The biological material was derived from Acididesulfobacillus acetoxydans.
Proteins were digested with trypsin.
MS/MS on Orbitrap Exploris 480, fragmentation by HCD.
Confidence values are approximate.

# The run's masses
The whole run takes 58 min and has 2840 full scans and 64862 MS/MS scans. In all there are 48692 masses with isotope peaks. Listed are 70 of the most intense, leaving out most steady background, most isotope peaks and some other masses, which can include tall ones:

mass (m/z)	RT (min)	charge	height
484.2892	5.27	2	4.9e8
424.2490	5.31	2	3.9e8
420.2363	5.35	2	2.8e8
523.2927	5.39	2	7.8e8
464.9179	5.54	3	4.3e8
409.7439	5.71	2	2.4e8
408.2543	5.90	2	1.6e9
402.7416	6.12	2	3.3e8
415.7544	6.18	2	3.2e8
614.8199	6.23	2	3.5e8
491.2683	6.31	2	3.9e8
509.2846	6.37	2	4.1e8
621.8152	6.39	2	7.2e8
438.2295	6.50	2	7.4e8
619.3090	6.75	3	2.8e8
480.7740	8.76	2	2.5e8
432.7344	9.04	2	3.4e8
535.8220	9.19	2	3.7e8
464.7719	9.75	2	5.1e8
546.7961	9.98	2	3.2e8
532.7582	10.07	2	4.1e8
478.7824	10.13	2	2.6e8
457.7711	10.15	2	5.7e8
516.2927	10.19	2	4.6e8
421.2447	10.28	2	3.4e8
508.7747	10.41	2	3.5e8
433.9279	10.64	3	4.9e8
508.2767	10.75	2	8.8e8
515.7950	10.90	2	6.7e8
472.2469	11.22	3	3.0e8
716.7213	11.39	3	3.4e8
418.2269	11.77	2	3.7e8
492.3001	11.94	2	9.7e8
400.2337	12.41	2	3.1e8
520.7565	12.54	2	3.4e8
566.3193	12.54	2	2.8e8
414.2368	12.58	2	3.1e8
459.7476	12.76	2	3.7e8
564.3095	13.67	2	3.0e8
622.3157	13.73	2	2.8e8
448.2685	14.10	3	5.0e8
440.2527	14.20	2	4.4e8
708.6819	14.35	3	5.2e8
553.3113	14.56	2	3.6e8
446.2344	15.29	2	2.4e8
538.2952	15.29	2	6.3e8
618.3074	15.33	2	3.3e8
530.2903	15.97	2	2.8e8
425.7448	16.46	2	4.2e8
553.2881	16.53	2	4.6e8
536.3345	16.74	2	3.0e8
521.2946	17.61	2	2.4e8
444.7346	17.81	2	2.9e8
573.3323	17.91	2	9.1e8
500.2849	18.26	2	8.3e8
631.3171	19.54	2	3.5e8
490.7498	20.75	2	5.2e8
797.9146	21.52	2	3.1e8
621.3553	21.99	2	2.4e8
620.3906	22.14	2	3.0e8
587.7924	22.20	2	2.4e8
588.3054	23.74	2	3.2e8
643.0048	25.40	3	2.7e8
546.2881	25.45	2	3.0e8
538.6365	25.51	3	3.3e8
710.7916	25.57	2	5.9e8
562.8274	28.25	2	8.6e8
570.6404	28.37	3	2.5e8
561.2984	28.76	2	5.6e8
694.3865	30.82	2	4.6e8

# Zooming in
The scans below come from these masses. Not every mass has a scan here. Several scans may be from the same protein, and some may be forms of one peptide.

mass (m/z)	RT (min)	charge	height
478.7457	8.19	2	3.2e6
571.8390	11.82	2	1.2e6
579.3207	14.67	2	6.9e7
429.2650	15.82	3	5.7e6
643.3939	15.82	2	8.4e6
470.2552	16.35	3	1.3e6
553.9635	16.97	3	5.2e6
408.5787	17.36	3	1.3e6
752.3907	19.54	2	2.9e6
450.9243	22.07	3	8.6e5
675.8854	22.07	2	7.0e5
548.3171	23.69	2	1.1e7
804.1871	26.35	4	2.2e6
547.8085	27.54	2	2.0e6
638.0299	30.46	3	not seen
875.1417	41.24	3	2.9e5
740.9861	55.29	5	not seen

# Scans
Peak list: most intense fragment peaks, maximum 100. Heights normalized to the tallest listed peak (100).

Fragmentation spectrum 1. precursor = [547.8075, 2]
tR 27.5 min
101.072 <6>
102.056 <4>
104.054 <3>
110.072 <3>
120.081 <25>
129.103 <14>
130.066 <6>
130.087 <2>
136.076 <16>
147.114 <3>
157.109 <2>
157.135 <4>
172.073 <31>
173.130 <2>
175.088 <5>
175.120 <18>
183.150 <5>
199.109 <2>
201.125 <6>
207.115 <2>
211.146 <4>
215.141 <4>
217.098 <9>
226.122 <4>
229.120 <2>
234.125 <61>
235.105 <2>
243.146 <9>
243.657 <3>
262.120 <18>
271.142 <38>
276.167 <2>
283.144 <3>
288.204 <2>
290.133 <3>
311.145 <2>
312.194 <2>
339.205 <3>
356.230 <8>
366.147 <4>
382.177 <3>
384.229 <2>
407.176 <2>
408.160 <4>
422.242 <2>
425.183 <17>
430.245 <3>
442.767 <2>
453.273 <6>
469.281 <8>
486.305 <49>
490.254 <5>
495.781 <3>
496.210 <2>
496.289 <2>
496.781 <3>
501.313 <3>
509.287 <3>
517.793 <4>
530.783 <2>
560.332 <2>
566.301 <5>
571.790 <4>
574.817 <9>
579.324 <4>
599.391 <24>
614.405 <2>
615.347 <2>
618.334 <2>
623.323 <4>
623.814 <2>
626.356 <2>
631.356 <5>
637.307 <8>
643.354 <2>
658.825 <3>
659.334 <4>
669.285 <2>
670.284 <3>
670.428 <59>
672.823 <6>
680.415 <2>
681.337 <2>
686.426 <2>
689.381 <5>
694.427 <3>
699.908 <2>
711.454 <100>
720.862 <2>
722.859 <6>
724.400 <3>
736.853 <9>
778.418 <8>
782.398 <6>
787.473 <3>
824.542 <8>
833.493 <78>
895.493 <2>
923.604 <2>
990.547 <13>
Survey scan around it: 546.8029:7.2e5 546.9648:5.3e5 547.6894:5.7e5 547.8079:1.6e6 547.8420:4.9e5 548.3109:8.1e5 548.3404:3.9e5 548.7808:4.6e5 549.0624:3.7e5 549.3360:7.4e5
Top hit: NFYALPITR
Est. probability: 99%
Source protein: 2-oxoacid:ferredoxin oxidoreductase, gamma subunit (DEACI_2107, A0A8S0X589)
Assigned peaks: y7 (833.493), a2 (234.125), y6 (670.428), y4 (486.305), immonium F (120.081), y5 (599.391), b2 (262.120), y1 (175.120), b3 (425.183), immonium Y (136.076), y4-NH3 (469.281), internal LP-CO (183.150), b3-NH3 (408.160), internal LP (211.146), internal IT (215.141), internal FYA (382.177), y4²⁺ (243.657), b3-H2O (407.176), y1-H2O (157.109), internal PIT (312.194), y2 (276.167)
Probably mixed in: GNVIPIVNLR, charge 2, m/z 547.84; its peaks: b2 (172.073), b3 (271.142), y2 (288.204), y4 (501.313), y5 (614.405), y6 (711.454), y7 (824.542), y8 (923.604)

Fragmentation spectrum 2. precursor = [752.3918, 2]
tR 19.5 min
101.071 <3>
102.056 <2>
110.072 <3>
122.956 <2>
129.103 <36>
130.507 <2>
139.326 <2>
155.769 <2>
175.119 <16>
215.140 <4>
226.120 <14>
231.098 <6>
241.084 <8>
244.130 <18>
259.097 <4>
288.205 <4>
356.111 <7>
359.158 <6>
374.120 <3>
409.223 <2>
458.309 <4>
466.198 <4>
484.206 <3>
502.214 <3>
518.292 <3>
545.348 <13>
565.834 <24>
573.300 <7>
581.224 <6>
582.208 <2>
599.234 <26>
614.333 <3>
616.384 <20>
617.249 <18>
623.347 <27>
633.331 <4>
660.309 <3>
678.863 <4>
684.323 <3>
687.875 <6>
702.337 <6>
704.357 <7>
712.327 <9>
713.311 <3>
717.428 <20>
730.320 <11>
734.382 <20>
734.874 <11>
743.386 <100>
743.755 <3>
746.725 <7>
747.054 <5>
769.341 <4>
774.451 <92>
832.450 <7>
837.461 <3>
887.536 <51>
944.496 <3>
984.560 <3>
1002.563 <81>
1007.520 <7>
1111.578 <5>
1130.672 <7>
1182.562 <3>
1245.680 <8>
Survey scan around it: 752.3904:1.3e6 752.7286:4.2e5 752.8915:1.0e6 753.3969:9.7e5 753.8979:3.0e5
Top hit: EEDKDLGTASGLLR
Est. probability: 99%
Source protein: N-acetylmuramoyl-L-alanine amidase (DEACI_0841, A0A8S0W6V9)
Assigned peaks: prec-H2O²⁺ (743.386), y8 (774.451), y10 (1002.563), y9 (887.536), y12²⁺ (623.347), b5-H2O (599.234), y11²⁺ (565.834), y6 (616.384), y7 (717.428), internal DK (244.130), b5 (617.249), y1 (175.119), y5 (545.348), b6 (730.320), b6-H2O (712.327), y12 (1245.680), b2-H2O (241.084), b3-H2O (356.111), y11 (1130.672), internal DKD (359.158), y13²⁺ (687.875), a2 (231.098), a6 (702.337), y13-H2O²⁺ (678.863), y2 (288.205), b7-H2O (769.341), y4 (458.309), b2 (259.097), y12-H2O²⁺ (614.333), b3 (374.120), y10-H2O (984.560), b4-H2O (484.206), b4 (502.214), b6-NH3 (713.311), a1 (102.056)

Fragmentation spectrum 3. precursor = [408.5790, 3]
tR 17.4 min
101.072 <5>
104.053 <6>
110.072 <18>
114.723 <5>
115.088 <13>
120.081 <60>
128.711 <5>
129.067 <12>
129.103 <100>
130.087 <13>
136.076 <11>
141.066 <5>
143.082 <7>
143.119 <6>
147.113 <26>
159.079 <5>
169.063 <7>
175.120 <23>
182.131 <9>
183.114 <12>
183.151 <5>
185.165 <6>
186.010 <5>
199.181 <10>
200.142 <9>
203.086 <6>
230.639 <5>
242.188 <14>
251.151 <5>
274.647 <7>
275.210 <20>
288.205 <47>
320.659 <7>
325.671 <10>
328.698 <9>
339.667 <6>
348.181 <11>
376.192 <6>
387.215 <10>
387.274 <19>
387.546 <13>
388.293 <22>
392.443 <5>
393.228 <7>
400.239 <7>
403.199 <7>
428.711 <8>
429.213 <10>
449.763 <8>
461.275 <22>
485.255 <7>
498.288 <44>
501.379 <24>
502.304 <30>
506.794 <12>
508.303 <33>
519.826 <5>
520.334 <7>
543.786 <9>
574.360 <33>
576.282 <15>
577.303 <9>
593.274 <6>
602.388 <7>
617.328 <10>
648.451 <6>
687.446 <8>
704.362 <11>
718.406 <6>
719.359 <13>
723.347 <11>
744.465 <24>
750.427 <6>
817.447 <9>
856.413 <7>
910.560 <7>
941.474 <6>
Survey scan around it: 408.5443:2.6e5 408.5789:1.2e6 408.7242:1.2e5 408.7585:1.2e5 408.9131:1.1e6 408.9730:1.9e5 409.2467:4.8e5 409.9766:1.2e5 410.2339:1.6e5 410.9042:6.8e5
Top hit: ANKDFFILKK
Est. probability: 99%
Source protein: N-acetylmuramoyl-L-alanine amidase (DEACI_0841, A0A8S0W6V9)
Assigned peaks: y1-H2O (129.103), immonium F (120.081), y1 (147.113), y4 (501.379), y3 (388.293), y2 (275.210), b5 (576.282), y1-NH3 (130.087), b6 (723.347), b4 (429.213), b2-NH3 (169.063), y5 (648.451), y8²⁺ (519.826)

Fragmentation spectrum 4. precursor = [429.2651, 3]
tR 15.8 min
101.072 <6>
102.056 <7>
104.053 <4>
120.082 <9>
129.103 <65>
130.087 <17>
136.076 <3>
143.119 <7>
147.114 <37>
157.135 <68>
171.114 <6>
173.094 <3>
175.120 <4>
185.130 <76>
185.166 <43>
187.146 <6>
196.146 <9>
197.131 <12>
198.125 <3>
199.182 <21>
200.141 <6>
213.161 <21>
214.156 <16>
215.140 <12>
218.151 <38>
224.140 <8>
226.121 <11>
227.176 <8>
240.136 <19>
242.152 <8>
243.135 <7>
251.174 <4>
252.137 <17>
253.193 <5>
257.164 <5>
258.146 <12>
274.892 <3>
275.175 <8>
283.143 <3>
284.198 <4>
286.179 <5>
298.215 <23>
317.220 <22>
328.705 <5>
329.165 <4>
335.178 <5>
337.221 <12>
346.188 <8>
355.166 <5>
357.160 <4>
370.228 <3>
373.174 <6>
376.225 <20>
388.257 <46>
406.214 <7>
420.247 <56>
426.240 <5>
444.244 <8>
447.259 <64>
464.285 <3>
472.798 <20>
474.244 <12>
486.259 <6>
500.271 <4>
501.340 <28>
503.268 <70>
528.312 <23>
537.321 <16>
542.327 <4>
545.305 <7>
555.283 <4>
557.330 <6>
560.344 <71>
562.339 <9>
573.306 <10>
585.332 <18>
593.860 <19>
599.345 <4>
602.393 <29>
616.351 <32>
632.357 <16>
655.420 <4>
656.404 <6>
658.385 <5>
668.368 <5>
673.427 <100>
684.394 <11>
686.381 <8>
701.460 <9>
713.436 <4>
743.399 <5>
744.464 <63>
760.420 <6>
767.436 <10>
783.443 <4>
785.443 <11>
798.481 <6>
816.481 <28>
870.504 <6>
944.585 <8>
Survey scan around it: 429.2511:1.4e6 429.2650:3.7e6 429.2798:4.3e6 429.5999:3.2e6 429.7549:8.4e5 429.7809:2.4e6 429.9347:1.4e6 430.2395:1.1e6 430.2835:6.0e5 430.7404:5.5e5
Top hit: VLEKDVTLAVAK
Est. probability: 99%
Source protein: N-acetylmuramoyl-L-alanine amidase (DEACI_0841, A0A8S0W6V9)
Assigned peaks: y1-H2O (129.103), y4 (388.257), a2 (185.166), y2 (218.151), y1 (147.114), y6 (602.393), y5 (501.340), y8 (816.481), y10-H2O²⁺ (528.312), y3 (317.220), b2 (213.161), y9²⁺ (472.798), y11²⁺ (593.860), b5 (585.332), y1-NH3 (130.087), y10²⁺ (537.321), b7 (785.443), b6 (684.394), b7-H2O (767.436), y7 (701.460), internal AVA (242.152), y9 (944.585), immonium E (102.056), internal EKD (373.174), internal LEKD (486.259), a5 (557.330), y8-H2O (798.481), a6 (656.404), y2-H2O (200.141), internal EKD-H2O (355.166), internal TLA (286.179), internal LAV (284.198), y5²⁺ (251.174), y9-NH3²⁺ (464.285)
Probably mixed in: LALIATQK, charge 2, m/z 429.28; its peaks: b2 (185.130), y2 (275.175), b3 (298.215), y3 (376.225), y4 (447.259), y5 (560.344), y6 (673.427), y7 (744.464)

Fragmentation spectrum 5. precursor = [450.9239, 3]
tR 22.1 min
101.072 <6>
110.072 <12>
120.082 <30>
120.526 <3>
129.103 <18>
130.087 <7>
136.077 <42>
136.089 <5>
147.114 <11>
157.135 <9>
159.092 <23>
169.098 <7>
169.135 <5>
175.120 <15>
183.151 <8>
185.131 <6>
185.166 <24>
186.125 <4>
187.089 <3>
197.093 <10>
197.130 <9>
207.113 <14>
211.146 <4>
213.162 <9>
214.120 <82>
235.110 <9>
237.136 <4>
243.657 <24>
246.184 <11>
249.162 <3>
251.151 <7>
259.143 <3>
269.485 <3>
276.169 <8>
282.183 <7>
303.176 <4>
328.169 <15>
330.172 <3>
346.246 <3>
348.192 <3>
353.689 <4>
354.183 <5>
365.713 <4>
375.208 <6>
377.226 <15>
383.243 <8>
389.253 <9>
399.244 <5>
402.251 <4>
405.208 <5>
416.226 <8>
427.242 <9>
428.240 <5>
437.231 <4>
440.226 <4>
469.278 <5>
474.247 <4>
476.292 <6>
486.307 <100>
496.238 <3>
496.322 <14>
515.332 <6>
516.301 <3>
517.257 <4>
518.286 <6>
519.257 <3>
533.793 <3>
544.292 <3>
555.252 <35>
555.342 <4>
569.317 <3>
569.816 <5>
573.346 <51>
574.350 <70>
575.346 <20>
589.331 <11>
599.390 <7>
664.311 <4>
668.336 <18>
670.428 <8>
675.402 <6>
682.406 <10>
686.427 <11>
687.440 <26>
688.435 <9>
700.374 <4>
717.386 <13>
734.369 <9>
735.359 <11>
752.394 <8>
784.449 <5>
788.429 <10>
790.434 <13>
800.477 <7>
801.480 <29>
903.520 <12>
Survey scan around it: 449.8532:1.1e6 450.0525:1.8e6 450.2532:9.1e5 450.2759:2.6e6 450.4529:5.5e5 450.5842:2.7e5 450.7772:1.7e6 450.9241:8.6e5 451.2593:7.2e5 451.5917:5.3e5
Against scan 1, this peptide measures about 256.15 Da heavier. Shared peaks include that scan's y1, y2, y4, y4²⁺, y5 and y6.
Top hit: QKNFYALPITR
Est. probability: 99%
Source protein: 2-oxoacid:ferredoxin oxidoreductase, gamma subunit (DEACI_2107, A0A8S0X589)
Assigned peaks: y4 (486.307), immonium Y (136.077), immonium F (120.082), y4²⁺ (243.657), y1 (175.120), y3 (389.253), b6-H2O (734.369), y6 (670.428), y2 (276.169), internal ALP (282.183), y5 (599.390), a1 (101.072), y4-NH3 (469.278), b3-NH3 (354.183), y3-H2O²⁺ (186.125), b5-NH3 (664.311), internal YAL (348.192), y2-NH3 (259.143)
Probably mixed in: VNIPVMVK, charge 2, m/z 450.28; its peaks: y1 (147.114), b2 (214.120), y2 (246.184), y3 (377.226), y4 (476.292), y5 (573.346), y6 (686.427), y7 (800.477)

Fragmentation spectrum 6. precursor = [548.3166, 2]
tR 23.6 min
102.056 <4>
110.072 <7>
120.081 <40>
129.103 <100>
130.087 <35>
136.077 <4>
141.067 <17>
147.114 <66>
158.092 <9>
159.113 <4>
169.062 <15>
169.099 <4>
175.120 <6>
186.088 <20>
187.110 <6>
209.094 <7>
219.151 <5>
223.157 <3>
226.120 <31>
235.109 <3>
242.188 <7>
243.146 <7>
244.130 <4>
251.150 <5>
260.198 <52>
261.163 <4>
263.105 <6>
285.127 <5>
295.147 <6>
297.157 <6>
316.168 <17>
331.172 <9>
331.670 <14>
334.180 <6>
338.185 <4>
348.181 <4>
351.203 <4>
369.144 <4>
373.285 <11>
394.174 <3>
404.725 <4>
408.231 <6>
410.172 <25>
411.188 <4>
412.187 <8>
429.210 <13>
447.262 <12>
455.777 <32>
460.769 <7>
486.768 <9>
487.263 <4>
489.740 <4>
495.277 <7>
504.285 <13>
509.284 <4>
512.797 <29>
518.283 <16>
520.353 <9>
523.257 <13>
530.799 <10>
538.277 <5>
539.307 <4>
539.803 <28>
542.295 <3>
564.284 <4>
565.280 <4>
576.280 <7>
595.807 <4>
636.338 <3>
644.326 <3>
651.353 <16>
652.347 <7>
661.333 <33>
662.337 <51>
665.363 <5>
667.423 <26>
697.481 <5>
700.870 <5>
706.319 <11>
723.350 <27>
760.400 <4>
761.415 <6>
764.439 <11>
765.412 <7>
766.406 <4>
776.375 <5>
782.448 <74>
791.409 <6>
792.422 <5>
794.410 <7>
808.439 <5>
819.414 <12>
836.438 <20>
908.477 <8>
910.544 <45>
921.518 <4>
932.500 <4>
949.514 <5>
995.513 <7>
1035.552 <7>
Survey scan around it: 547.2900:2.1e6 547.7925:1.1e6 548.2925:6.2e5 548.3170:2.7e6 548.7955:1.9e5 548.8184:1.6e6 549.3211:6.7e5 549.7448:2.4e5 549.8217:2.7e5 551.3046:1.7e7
Against scan 3, the neutral mass is about 128.10 Da lighter. Recurring here: that scan's b4, b5, b6 and y1. Shifted by that mass, divided by the ion's charge: scan 3's y3 to 260.198 (y2 here), y4 to 373.285 (y3 here), y5 to 520.353 (y4 here), y8²⁺ to 455.777 (y7²⁺ here).
Top hit: ANKDFFILK
Est. probability: 99%
Source protein: N-acetylmuramoyl-L-alanine amidase (DEACI_0841, A0A8S0W6V9)
Assigned peaks: y1-H2O (129.103), y6 (782.448), y1 (147.114), y2 (260.198), y7 (910.544), immonium F (120.081), y1-NH3 (130.087), y7²⁺ (455.777), y8²⁺ (512.797), prec-NH3²⁺ (539.803), b6 (723.350), y5 (667.423), internal DFF (410.172), b7 (836.438), b2 (186.088), b2-NH3 (169.062), b4 (429.210), y8-NH3²⁺ (504.285), internal DFFI (523.257), b7-NH3 (819.414), y7-NH3²⁺ (447.262), b6-NH3 (706.319), y3 (373.285), y6-H2O (764.439), y4 (520.353), a2 (158.092), b4-NH3 (412.187), internal NK (243.146), y2-H2O (242.188), b5 (576.280), internal DF (263.105), b3-NH3 (297.157), internal FFI (408.231), internal FF (295.147), b8 (949.514), a7 (808.439), prec-H2O²⁺ (539.307), internal KD (244.130), internal FI (261.163), b8-NH3 (932.500), a8 (921.518), internal DF-CO (235.109)
Probably mixed in: VSFVPPEYR, charge 2, m/z 547.29; its peaks: y1 (175.120), b2 (187.110), b3 (334.180), y2 (338.185), y4 (564.284), y5 (661.333), y6 (760.400)

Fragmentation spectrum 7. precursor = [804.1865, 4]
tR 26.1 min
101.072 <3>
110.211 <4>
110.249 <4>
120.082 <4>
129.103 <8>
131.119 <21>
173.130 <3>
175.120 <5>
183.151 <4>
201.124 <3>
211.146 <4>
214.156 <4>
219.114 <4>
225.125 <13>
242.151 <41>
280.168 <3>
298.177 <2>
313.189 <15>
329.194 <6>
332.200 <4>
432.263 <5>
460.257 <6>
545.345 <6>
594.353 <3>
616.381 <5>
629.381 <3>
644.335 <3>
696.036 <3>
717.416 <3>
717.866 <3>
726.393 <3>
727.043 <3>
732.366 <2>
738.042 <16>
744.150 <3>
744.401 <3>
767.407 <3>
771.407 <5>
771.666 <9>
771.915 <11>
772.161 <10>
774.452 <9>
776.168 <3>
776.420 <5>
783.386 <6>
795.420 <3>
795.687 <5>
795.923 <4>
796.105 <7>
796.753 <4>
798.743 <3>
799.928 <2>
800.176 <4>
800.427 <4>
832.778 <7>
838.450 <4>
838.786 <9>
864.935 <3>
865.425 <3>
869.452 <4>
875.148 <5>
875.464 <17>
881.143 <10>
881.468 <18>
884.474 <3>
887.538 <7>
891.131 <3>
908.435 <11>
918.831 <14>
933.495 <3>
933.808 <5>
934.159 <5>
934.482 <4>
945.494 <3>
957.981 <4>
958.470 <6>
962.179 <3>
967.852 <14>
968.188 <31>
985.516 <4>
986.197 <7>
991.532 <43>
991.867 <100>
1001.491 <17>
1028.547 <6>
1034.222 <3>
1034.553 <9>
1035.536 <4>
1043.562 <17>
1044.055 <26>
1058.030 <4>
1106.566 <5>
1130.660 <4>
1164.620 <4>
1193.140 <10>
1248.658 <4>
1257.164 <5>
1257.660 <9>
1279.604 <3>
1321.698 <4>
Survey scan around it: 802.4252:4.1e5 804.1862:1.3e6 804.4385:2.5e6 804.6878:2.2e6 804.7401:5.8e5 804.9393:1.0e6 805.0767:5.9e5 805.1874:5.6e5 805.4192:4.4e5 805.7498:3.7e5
Relative to scan 2, this peptide measures about 1709.95 Da heavier. Shared peaks include that scan's y1, y5, y6, y8, y9 and y11.
Top hit: LQAFIQQGGGKPVMVREEDKDLGTASGLLR
Est. probability: 99%
Source protein: N-acetylmuramoyl-L-alanine amidase (DEACI_0841, A0A8S0W6V9)
Assigned peaks: y28³⁺+i (991.867), y28³⁺ (991.532), b2 (242.151), y27³⁺+i (968.188), y19²⁺+i (1044.055), y19²⁺ (1043.562), b3 (313.189), y27³⁺ (967.852), y26³⁺ (918.831), b2-NH3 (225.125), y23²⁺ (1193.140), y25³⁺ (881.143), y24³⁺+i (838.786), y24²⁺+i (1257.660), y8 (774.452), y19-H2O²⁺ (1034.553), y9 (887.538), b4 (460.257), y5 (545.345), y6 (616.381), y24²⁺ (1257.164), y1 (175.120), a4 (432.263), prec-NH3⁴⁺+2i (800.427), y11 (1130.660), prec-NH3⁴⁺+i (800.176), b8-NH3 (869.452), y24-NH3²⁺ (1248.658), y24³⁺ (838.450), y22²⁺ (1164.620), a2 (214.156), internal AFI (332.200), immonium F (120.082), y29³⁺ (1034.222), y17²⁺ (945.494), immonium Q (101.072), y19³⁺ (696.036), prec-NH3⁴⁺ (799.928)

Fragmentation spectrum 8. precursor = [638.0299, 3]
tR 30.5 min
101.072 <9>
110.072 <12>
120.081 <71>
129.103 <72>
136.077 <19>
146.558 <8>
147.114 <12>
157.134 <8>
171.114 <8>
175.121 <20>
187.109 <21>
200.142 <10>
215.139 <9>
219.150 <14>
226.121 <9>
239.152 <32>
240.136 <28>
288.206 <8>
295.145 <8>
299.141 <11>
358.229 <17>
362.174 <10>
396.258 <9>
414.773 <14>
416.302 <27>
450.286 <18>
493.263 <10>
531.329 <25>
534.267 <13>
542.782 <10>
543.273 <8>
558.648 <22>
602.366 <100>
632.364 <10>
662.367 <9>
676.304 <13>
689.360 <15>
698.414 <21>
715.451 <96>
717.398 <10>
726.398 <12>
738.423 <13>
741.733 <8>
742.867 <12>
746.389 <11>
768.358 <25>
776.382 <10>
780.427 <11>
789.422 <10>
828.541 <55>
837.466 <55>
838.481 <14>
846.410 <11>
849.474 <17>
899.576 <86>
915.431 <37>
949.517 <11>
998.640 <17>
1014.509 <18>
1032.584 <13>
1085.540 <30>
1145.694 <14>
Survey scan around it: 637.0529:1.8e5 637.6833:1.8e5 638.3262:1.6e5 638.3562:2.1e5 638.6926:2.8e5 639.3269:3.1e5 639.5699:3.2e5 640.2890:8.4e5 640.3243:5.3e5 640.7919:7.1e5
Top hit: unassigned

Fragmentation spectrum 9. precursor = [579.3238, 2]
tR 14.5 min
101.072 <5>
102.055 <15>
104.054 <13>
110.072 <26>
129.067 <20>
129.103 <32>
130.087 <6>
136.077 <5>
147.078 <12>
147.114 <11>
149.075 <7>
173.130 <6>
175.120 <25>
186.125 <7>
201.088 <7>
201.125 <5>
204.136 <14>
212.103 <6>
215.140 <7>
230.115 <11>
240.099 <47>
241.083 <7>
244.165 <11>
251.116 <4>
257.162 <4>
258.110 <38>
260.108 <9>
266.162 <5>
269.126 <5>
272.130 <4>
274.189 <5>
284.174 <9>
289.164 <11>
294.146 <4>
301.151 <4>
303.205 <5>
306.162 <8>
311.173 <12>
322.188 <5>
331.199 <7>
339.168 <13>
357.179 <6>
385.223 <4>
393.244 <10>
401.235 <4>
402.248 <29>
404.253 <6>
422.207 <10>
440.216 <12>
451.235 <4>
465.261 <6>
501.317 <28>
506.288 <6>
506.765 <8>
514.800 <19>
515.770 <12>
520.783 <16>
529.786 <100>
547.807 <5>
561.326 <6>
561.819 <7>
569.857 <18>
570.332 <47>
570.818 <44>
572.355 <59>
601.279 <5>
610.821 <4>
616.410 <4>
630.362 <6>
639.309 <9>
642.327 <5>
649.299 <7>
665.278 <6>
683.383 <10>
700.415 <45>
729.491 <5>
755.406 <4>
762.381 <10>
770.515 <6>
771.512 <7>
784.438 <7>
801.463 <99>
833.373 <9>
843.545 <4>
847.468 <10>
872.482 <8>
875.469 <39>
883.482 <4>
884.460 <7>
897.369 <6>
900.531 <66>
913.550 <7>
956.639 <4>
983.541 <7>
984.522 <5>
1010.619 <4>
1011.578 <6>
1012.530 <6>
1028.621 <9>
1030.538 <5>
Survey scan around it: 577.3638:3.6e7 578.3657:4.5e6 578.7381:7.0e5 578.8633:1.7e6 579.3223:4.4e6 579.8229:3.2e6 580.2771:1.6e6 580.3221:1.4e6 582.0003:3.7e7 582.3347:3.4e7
Top hit: EQVTQAVLNR
Est. probability: 99%
Source protein: 2-oxoacid:ferredoxin oxidoreductase, gamma subunit (DEACI_2107, A0A8S0X589)
Assigned peaks: y7 (801.463), y8 (900.531), y5 (572.355), b2-H2O (240.099), y6 (700.415), b2 (258.110), y3 (402.248), y4 (501.317), y1 (175.120), y9²⁺ (514.800), a1 (102.055), b3-H2O (339.168), b4-H2O (440.216), y2 (289.164), a2 (230.115), y6-NH3 (683.383), b6-H2O (639.309), y7-NH3 (784.438), b2-NH3 (241.083), internal VT-CO (173.130), y9-NH3²⁺ (506.288), b3 (357.179), internal VT (201.125), immonium Q (101.072), internal TQA (301.151), y3-NH3 (385.223), y7²⁺ (401.235)
Probably mixed in: QGNKLVLTVGK, charge 2, m/z 578.86; its peaks: y1 (147.114), y2 (204.136), y3 (303.205), y4 (404.253), y6 (616.410), y7 (729.491)

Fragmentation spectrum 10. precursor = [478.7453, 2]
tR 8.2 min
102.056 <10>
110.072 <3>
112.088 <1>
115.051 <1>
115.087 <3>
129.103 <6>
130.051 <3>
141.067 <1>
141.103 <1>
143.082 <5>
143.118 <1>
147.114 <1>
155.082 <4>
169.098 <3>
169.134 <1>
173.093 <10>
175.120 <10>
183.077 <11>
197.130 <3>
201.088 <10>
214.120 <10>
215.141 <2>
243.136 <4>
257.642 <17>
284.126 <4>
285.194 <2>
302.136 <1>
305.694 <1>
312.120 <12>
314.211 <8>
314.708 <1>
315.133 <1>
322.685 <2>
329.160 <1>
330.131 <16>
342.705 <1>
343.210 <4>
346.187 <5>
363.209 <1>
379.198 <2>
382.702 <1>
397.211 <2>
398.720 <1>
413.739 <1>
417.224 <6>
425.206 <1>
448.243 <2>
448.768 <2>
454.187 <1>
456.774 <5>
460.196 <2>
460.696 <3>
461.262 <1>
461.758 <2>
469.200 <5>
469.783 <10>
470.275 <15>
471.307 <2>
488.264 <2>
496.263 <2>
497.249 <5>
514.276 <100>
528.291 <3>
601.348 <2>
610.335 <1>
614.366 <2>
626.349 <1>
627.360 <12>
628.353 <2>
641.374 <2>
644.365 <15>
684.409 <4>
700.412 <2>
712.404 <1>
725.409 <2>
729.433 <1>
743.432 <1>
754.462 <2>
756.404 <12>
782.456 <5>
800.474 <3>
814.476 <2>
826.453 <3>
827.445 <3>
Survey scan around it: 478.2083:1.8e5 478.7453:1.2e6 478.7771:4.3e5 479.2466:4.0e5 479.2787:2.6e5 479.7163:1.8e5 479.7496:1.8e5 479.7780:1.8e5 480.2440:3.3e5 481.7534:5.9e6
Top hit: EAELPAGNR
Est. probability: 99%
Source protein: 2-oxoacid:ferredoxin oxidoreductase, gamma subunit (DEACI_2107, A0A8S0X589)
Assigned peaks: y5 (514.276), y5²⁺ (257.642), b3 (330.131), y7 (756.404), y6 (627.360), b3-H2O (312.120), b2-H2O (183.077), y1 (175.120), a1 (102.056), b2 (201.088), a2 (173.093), y4 (417.224), y5-NH3 (497.249), y3 (346.187), internal EL (243.136), internal PA (169.098), y8 (827.445), internal EL-CO (215.141), b4-H2O (425.206), internal PA-CO (141.103), a3 (302.136), immonium R-NH3 (112.088), y6-NH3 (610.335), y3-NH3 (329.160)
Probably mixed in: AAAVPVATEK, charge 2, m/z 478.78; its peaks: b2 (143.082), y1 (147.114), b3 (214.120), y4 (448.243), y6 (644.365), y7 (743.432), y8 (814.476)

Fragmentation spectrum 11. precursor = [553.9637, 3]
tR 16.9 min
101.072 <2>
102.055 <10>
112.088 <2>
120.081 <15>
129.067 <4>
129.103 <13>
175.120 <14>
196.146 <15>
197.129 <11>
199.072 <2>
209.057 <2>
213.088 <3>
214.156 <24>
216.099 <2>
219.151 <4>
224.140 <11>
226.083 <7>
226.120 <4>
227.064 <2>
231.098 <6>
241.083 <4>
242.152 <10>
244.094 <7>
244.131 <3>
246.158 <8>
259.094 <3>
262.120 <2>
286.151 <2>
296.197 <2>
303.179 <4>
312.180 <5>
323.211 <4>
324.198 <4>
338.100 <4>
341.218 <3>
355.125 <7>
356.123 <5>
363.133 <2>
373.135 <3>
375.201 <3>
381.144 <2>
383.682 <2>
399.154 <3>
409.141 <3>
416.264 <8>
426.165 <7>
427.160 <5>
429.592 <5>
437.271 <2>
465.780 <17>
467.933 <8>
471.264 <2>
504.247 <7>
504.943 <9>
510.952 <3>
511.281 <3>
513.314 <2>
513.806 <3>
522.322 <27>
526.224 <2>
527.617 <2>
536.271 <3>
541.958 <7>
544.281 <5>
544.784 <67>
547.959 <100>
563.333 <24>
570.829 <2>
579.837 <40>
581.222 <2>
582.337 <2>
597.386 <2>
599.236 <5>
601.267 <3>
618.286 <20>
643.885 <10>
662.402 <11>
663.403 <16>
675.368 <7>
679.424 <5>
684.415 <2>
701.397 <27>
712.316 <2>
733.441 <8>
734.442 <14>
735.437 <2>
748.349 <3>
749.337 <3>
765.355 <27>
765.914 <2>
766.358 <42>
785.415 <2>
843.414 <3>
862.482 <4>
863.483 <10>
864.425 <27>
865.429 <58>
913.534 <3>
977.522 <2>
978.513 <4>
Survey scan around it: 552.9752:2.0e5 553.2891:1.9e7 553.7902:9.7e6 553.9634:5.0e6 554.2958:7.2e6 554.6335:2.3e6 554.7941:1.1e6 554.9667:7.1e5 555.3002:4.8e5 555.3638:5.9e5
Against scan 2, this peptide measures about 156.10 Da heavier. The peaks in common include that scan's b2 and y1. Moved by the same mass, divided by the ion's charge: that scan's y11²⁺ to 643.885 (y12²⁺ here), y12²⁺ to 701.397 (y13²⁺ here), y13²⁺ to 765.914 (y14²⁺ here).
Top hit: EEDKDLGTASGLLRR
Est. probability: 99%
Source protein: N-acetylmuramoyl-L-alanine amidase (DEACI_0841, A0A8S0W6V9)
Assigned peaks: prec-H2O³⁺ (547.959), y11²⁺ (579.837), y13²⁺ (701.397), y10²⁺ (522.322), y9²⁺ (465.780), y1 (175.120), y12²⁺ (643.885), a1 (102.055), y13³⁺ (467.933), a2 (231.098), b5-H2O (599.236), y12³⁺ (429.592), b2-H2O (241.083), y14³⁺+i (511.281), y9-NH3 (913.534), y14³⁺ (510.952), b2 (259.094), y10-NH3²⁺ (513.806), internal ASG (216.099), y10-H2O²⁺ (513.314), y6-NH3 (684.415), b6-H2O (712.316), y5-NH3 (597.386), y14²⁺ (765.914), immonium R-NH3 (112.088), y8²⁺ (437.271), y11-H2O²⁺ (570.829)
Probably mixed in: QIVFNEEAR, charge 2, m/z 553.29; its peaks: b2 (242.152), y2 (246.158), b3 (341.218), y3 (375.201), y4 (504.247), y5 (618.286), y6 (765.355), y7 (864.425)

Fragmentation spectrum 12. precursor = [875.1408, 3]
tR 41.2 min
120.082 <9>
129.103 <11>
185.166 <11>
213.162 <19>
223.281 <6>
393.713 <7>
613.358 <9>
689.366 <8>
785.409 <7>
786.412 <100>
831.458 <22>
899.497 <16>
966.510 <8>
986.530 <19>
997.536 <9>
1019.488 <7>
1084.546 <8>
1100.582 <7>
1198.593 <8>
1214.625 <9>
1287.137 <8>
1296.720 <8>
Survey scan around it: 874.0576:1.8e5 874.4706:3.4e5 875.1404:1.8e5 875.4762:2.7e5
Top hit: VLLGETPTSVLEGINNSLPSEINAR
Est. probability: 90%
Source protein: Peptidase M20 (DEACI_1360, A0A8S0WFG8)
Assigned peaks: y7 (786.412), b2 (213.162), y9 (986.530), y8 (899.497), a2 (185.166), y11 (1214.625), b6 (613.358), y19-NH3²⁺ (997.536), y6 (689.366), b13 (1296.720), y7²⁺ (393.713), y10 (1100.582)

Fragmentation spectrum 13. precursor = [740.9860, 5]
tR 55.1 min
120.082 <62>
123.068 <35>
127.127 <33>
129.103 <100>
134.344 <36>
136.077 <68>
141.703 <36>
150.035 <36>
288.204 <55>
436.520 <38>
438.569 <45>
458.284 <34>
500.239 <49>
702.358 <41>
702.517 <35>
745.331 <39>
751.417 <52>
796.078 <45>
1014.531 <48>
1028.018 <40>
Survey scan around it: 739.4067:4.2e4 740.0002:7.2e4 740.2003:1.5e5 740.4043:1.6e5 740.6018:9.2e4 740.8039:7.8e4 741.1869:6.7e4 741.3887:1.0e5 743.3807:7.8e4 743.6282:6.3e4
Top hit: not identified

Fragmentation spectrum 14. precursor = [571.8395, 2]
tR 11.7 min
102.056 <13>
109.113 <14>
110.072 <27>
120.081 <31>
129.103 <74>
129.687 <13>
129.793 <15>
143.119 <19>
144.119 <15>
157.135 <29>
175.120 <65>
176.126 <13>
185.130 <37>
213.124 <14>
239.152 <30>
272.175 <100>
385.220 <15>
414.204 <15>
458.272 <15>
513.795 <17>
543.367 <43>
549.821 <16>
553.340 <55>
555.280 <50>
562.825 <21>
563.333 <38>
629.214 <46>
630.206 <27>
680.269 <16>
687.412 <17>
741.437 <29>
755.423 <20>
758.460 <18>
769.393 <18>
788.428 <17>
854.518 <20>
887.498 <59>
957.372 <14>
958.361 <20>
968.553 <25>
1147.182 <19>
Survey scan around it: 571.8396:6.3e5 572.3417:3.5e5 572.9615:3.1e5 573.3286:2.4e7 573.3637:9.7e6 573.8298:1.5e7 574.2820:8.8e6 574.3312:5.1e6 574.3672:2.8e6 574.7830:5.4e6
Top hit: VREALTALNR
Est. probability: 99%
Source protein: Peptidase M20 (DEACI_1360, A0A8S0WFG8)
Assigned peaks: y1 (175.120), y8 (887.498), prec-NH3²⁺ (563.333), b2-NH3 (239.152), b7 (741.437), b9 (968.553), prec-H2O²⁺ (562.825), b8 (854.518), y7 (758.460), y9-NH3²⁺ (513.795), y6 (687.412), b3 (385.220), immonium E (102.056)

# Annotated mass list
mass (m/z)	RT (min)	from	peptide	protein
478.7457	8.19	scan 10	EAELPAGNR	2-oxoacid:ferredoxin oxidoreductase, gamma subunit (A0A8S0X589)
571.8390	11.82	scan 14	VREALTALNR	Peptidase M20 (A0A8S0WFG8)
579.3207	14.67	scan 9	EQVTQAVLNR	2-oxoacid:ferredoxin oxidoreductase, gamma subunit (A0A8S0X589)
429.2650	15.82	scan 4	VLEKDVTLAVAK	N-acetylmuramoyl-L-alanine amidase (A0A8S0W6V9)
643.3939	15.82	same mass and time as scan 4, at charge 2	VLEKDVTLAVAK	N-acetylmuramoyl-L-alanine amidase (A0A8S0W6V9)
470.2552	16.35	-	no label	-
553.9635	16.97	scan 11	EEDKDLGTASGLLRR	N-acetylmuramoyl-L-alanine amidase (A0A8S0W6V9)
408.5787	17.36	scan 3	ANKDFFILKK	N-acetylmuramoyl-L-alanine amidase (A0A8S0W6V9)
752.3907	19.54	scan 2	EEDKDLGTASGLLR	N-acetylmuramoyl-L-alanine amidase (A0A8S0W6V9)
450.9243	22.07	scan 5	QKNFYALPITR	2-oxoacid:ferredoxin oxidoreductase, gamma subunit (A0A8S0X589)
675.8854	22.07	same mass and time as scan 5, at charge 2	QKNFYALPITR	2-oxoacid:ferredoxin oxidoreductase, gamma subunit (A0A8S0X589)
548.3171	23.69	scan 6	ANKDFFILK	N-acetylmuramoyl-L-alanine amidase (A0A8S0W6V9)
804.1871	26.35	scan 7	LQAFIQQGGGKPVMVREEDKDLGTASGLLR	N-acetylmuramoyl-L-alanine amidase (A0A8S0W6V9)
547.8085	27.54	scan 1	NFYALPITR	2-oxoacid:ferredoxin oxidoreductase, gamma subunit (A0A8S0X589)
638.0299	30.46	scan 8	no label	-
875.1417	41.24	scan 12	VLLGETPTSVLEGINNSLPSEINAR	Peptidase M20 (A0A8S0WFG8)
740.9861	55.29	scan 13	no label	-

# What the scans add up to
- Scans 1, 5, 9 and 10: 4 peptides of 2-oxoacid:ferredoxin oxidoreductase, gamma subunit (DEACI_2107, A0A8S0X589). These scans cover residues 106-116, 146-155 and 177-185 of its 188 residues.
- Scans 2, 3, 4, 6, 7 and 11: 6 peptides of N-acetylmuramoyl-L-alanine amidase (DEACI_0841, A0A8S0W6V9). These scans cover residues 65-76, 78-108 and 178-187 of its 241 residues.
- Scans 12 and 14: 2 peptides of Peptidase M20 (DEACI_1360, A0A8S0WFG8). These scans cover residues 250-274 and 308-317 of its 390 residues.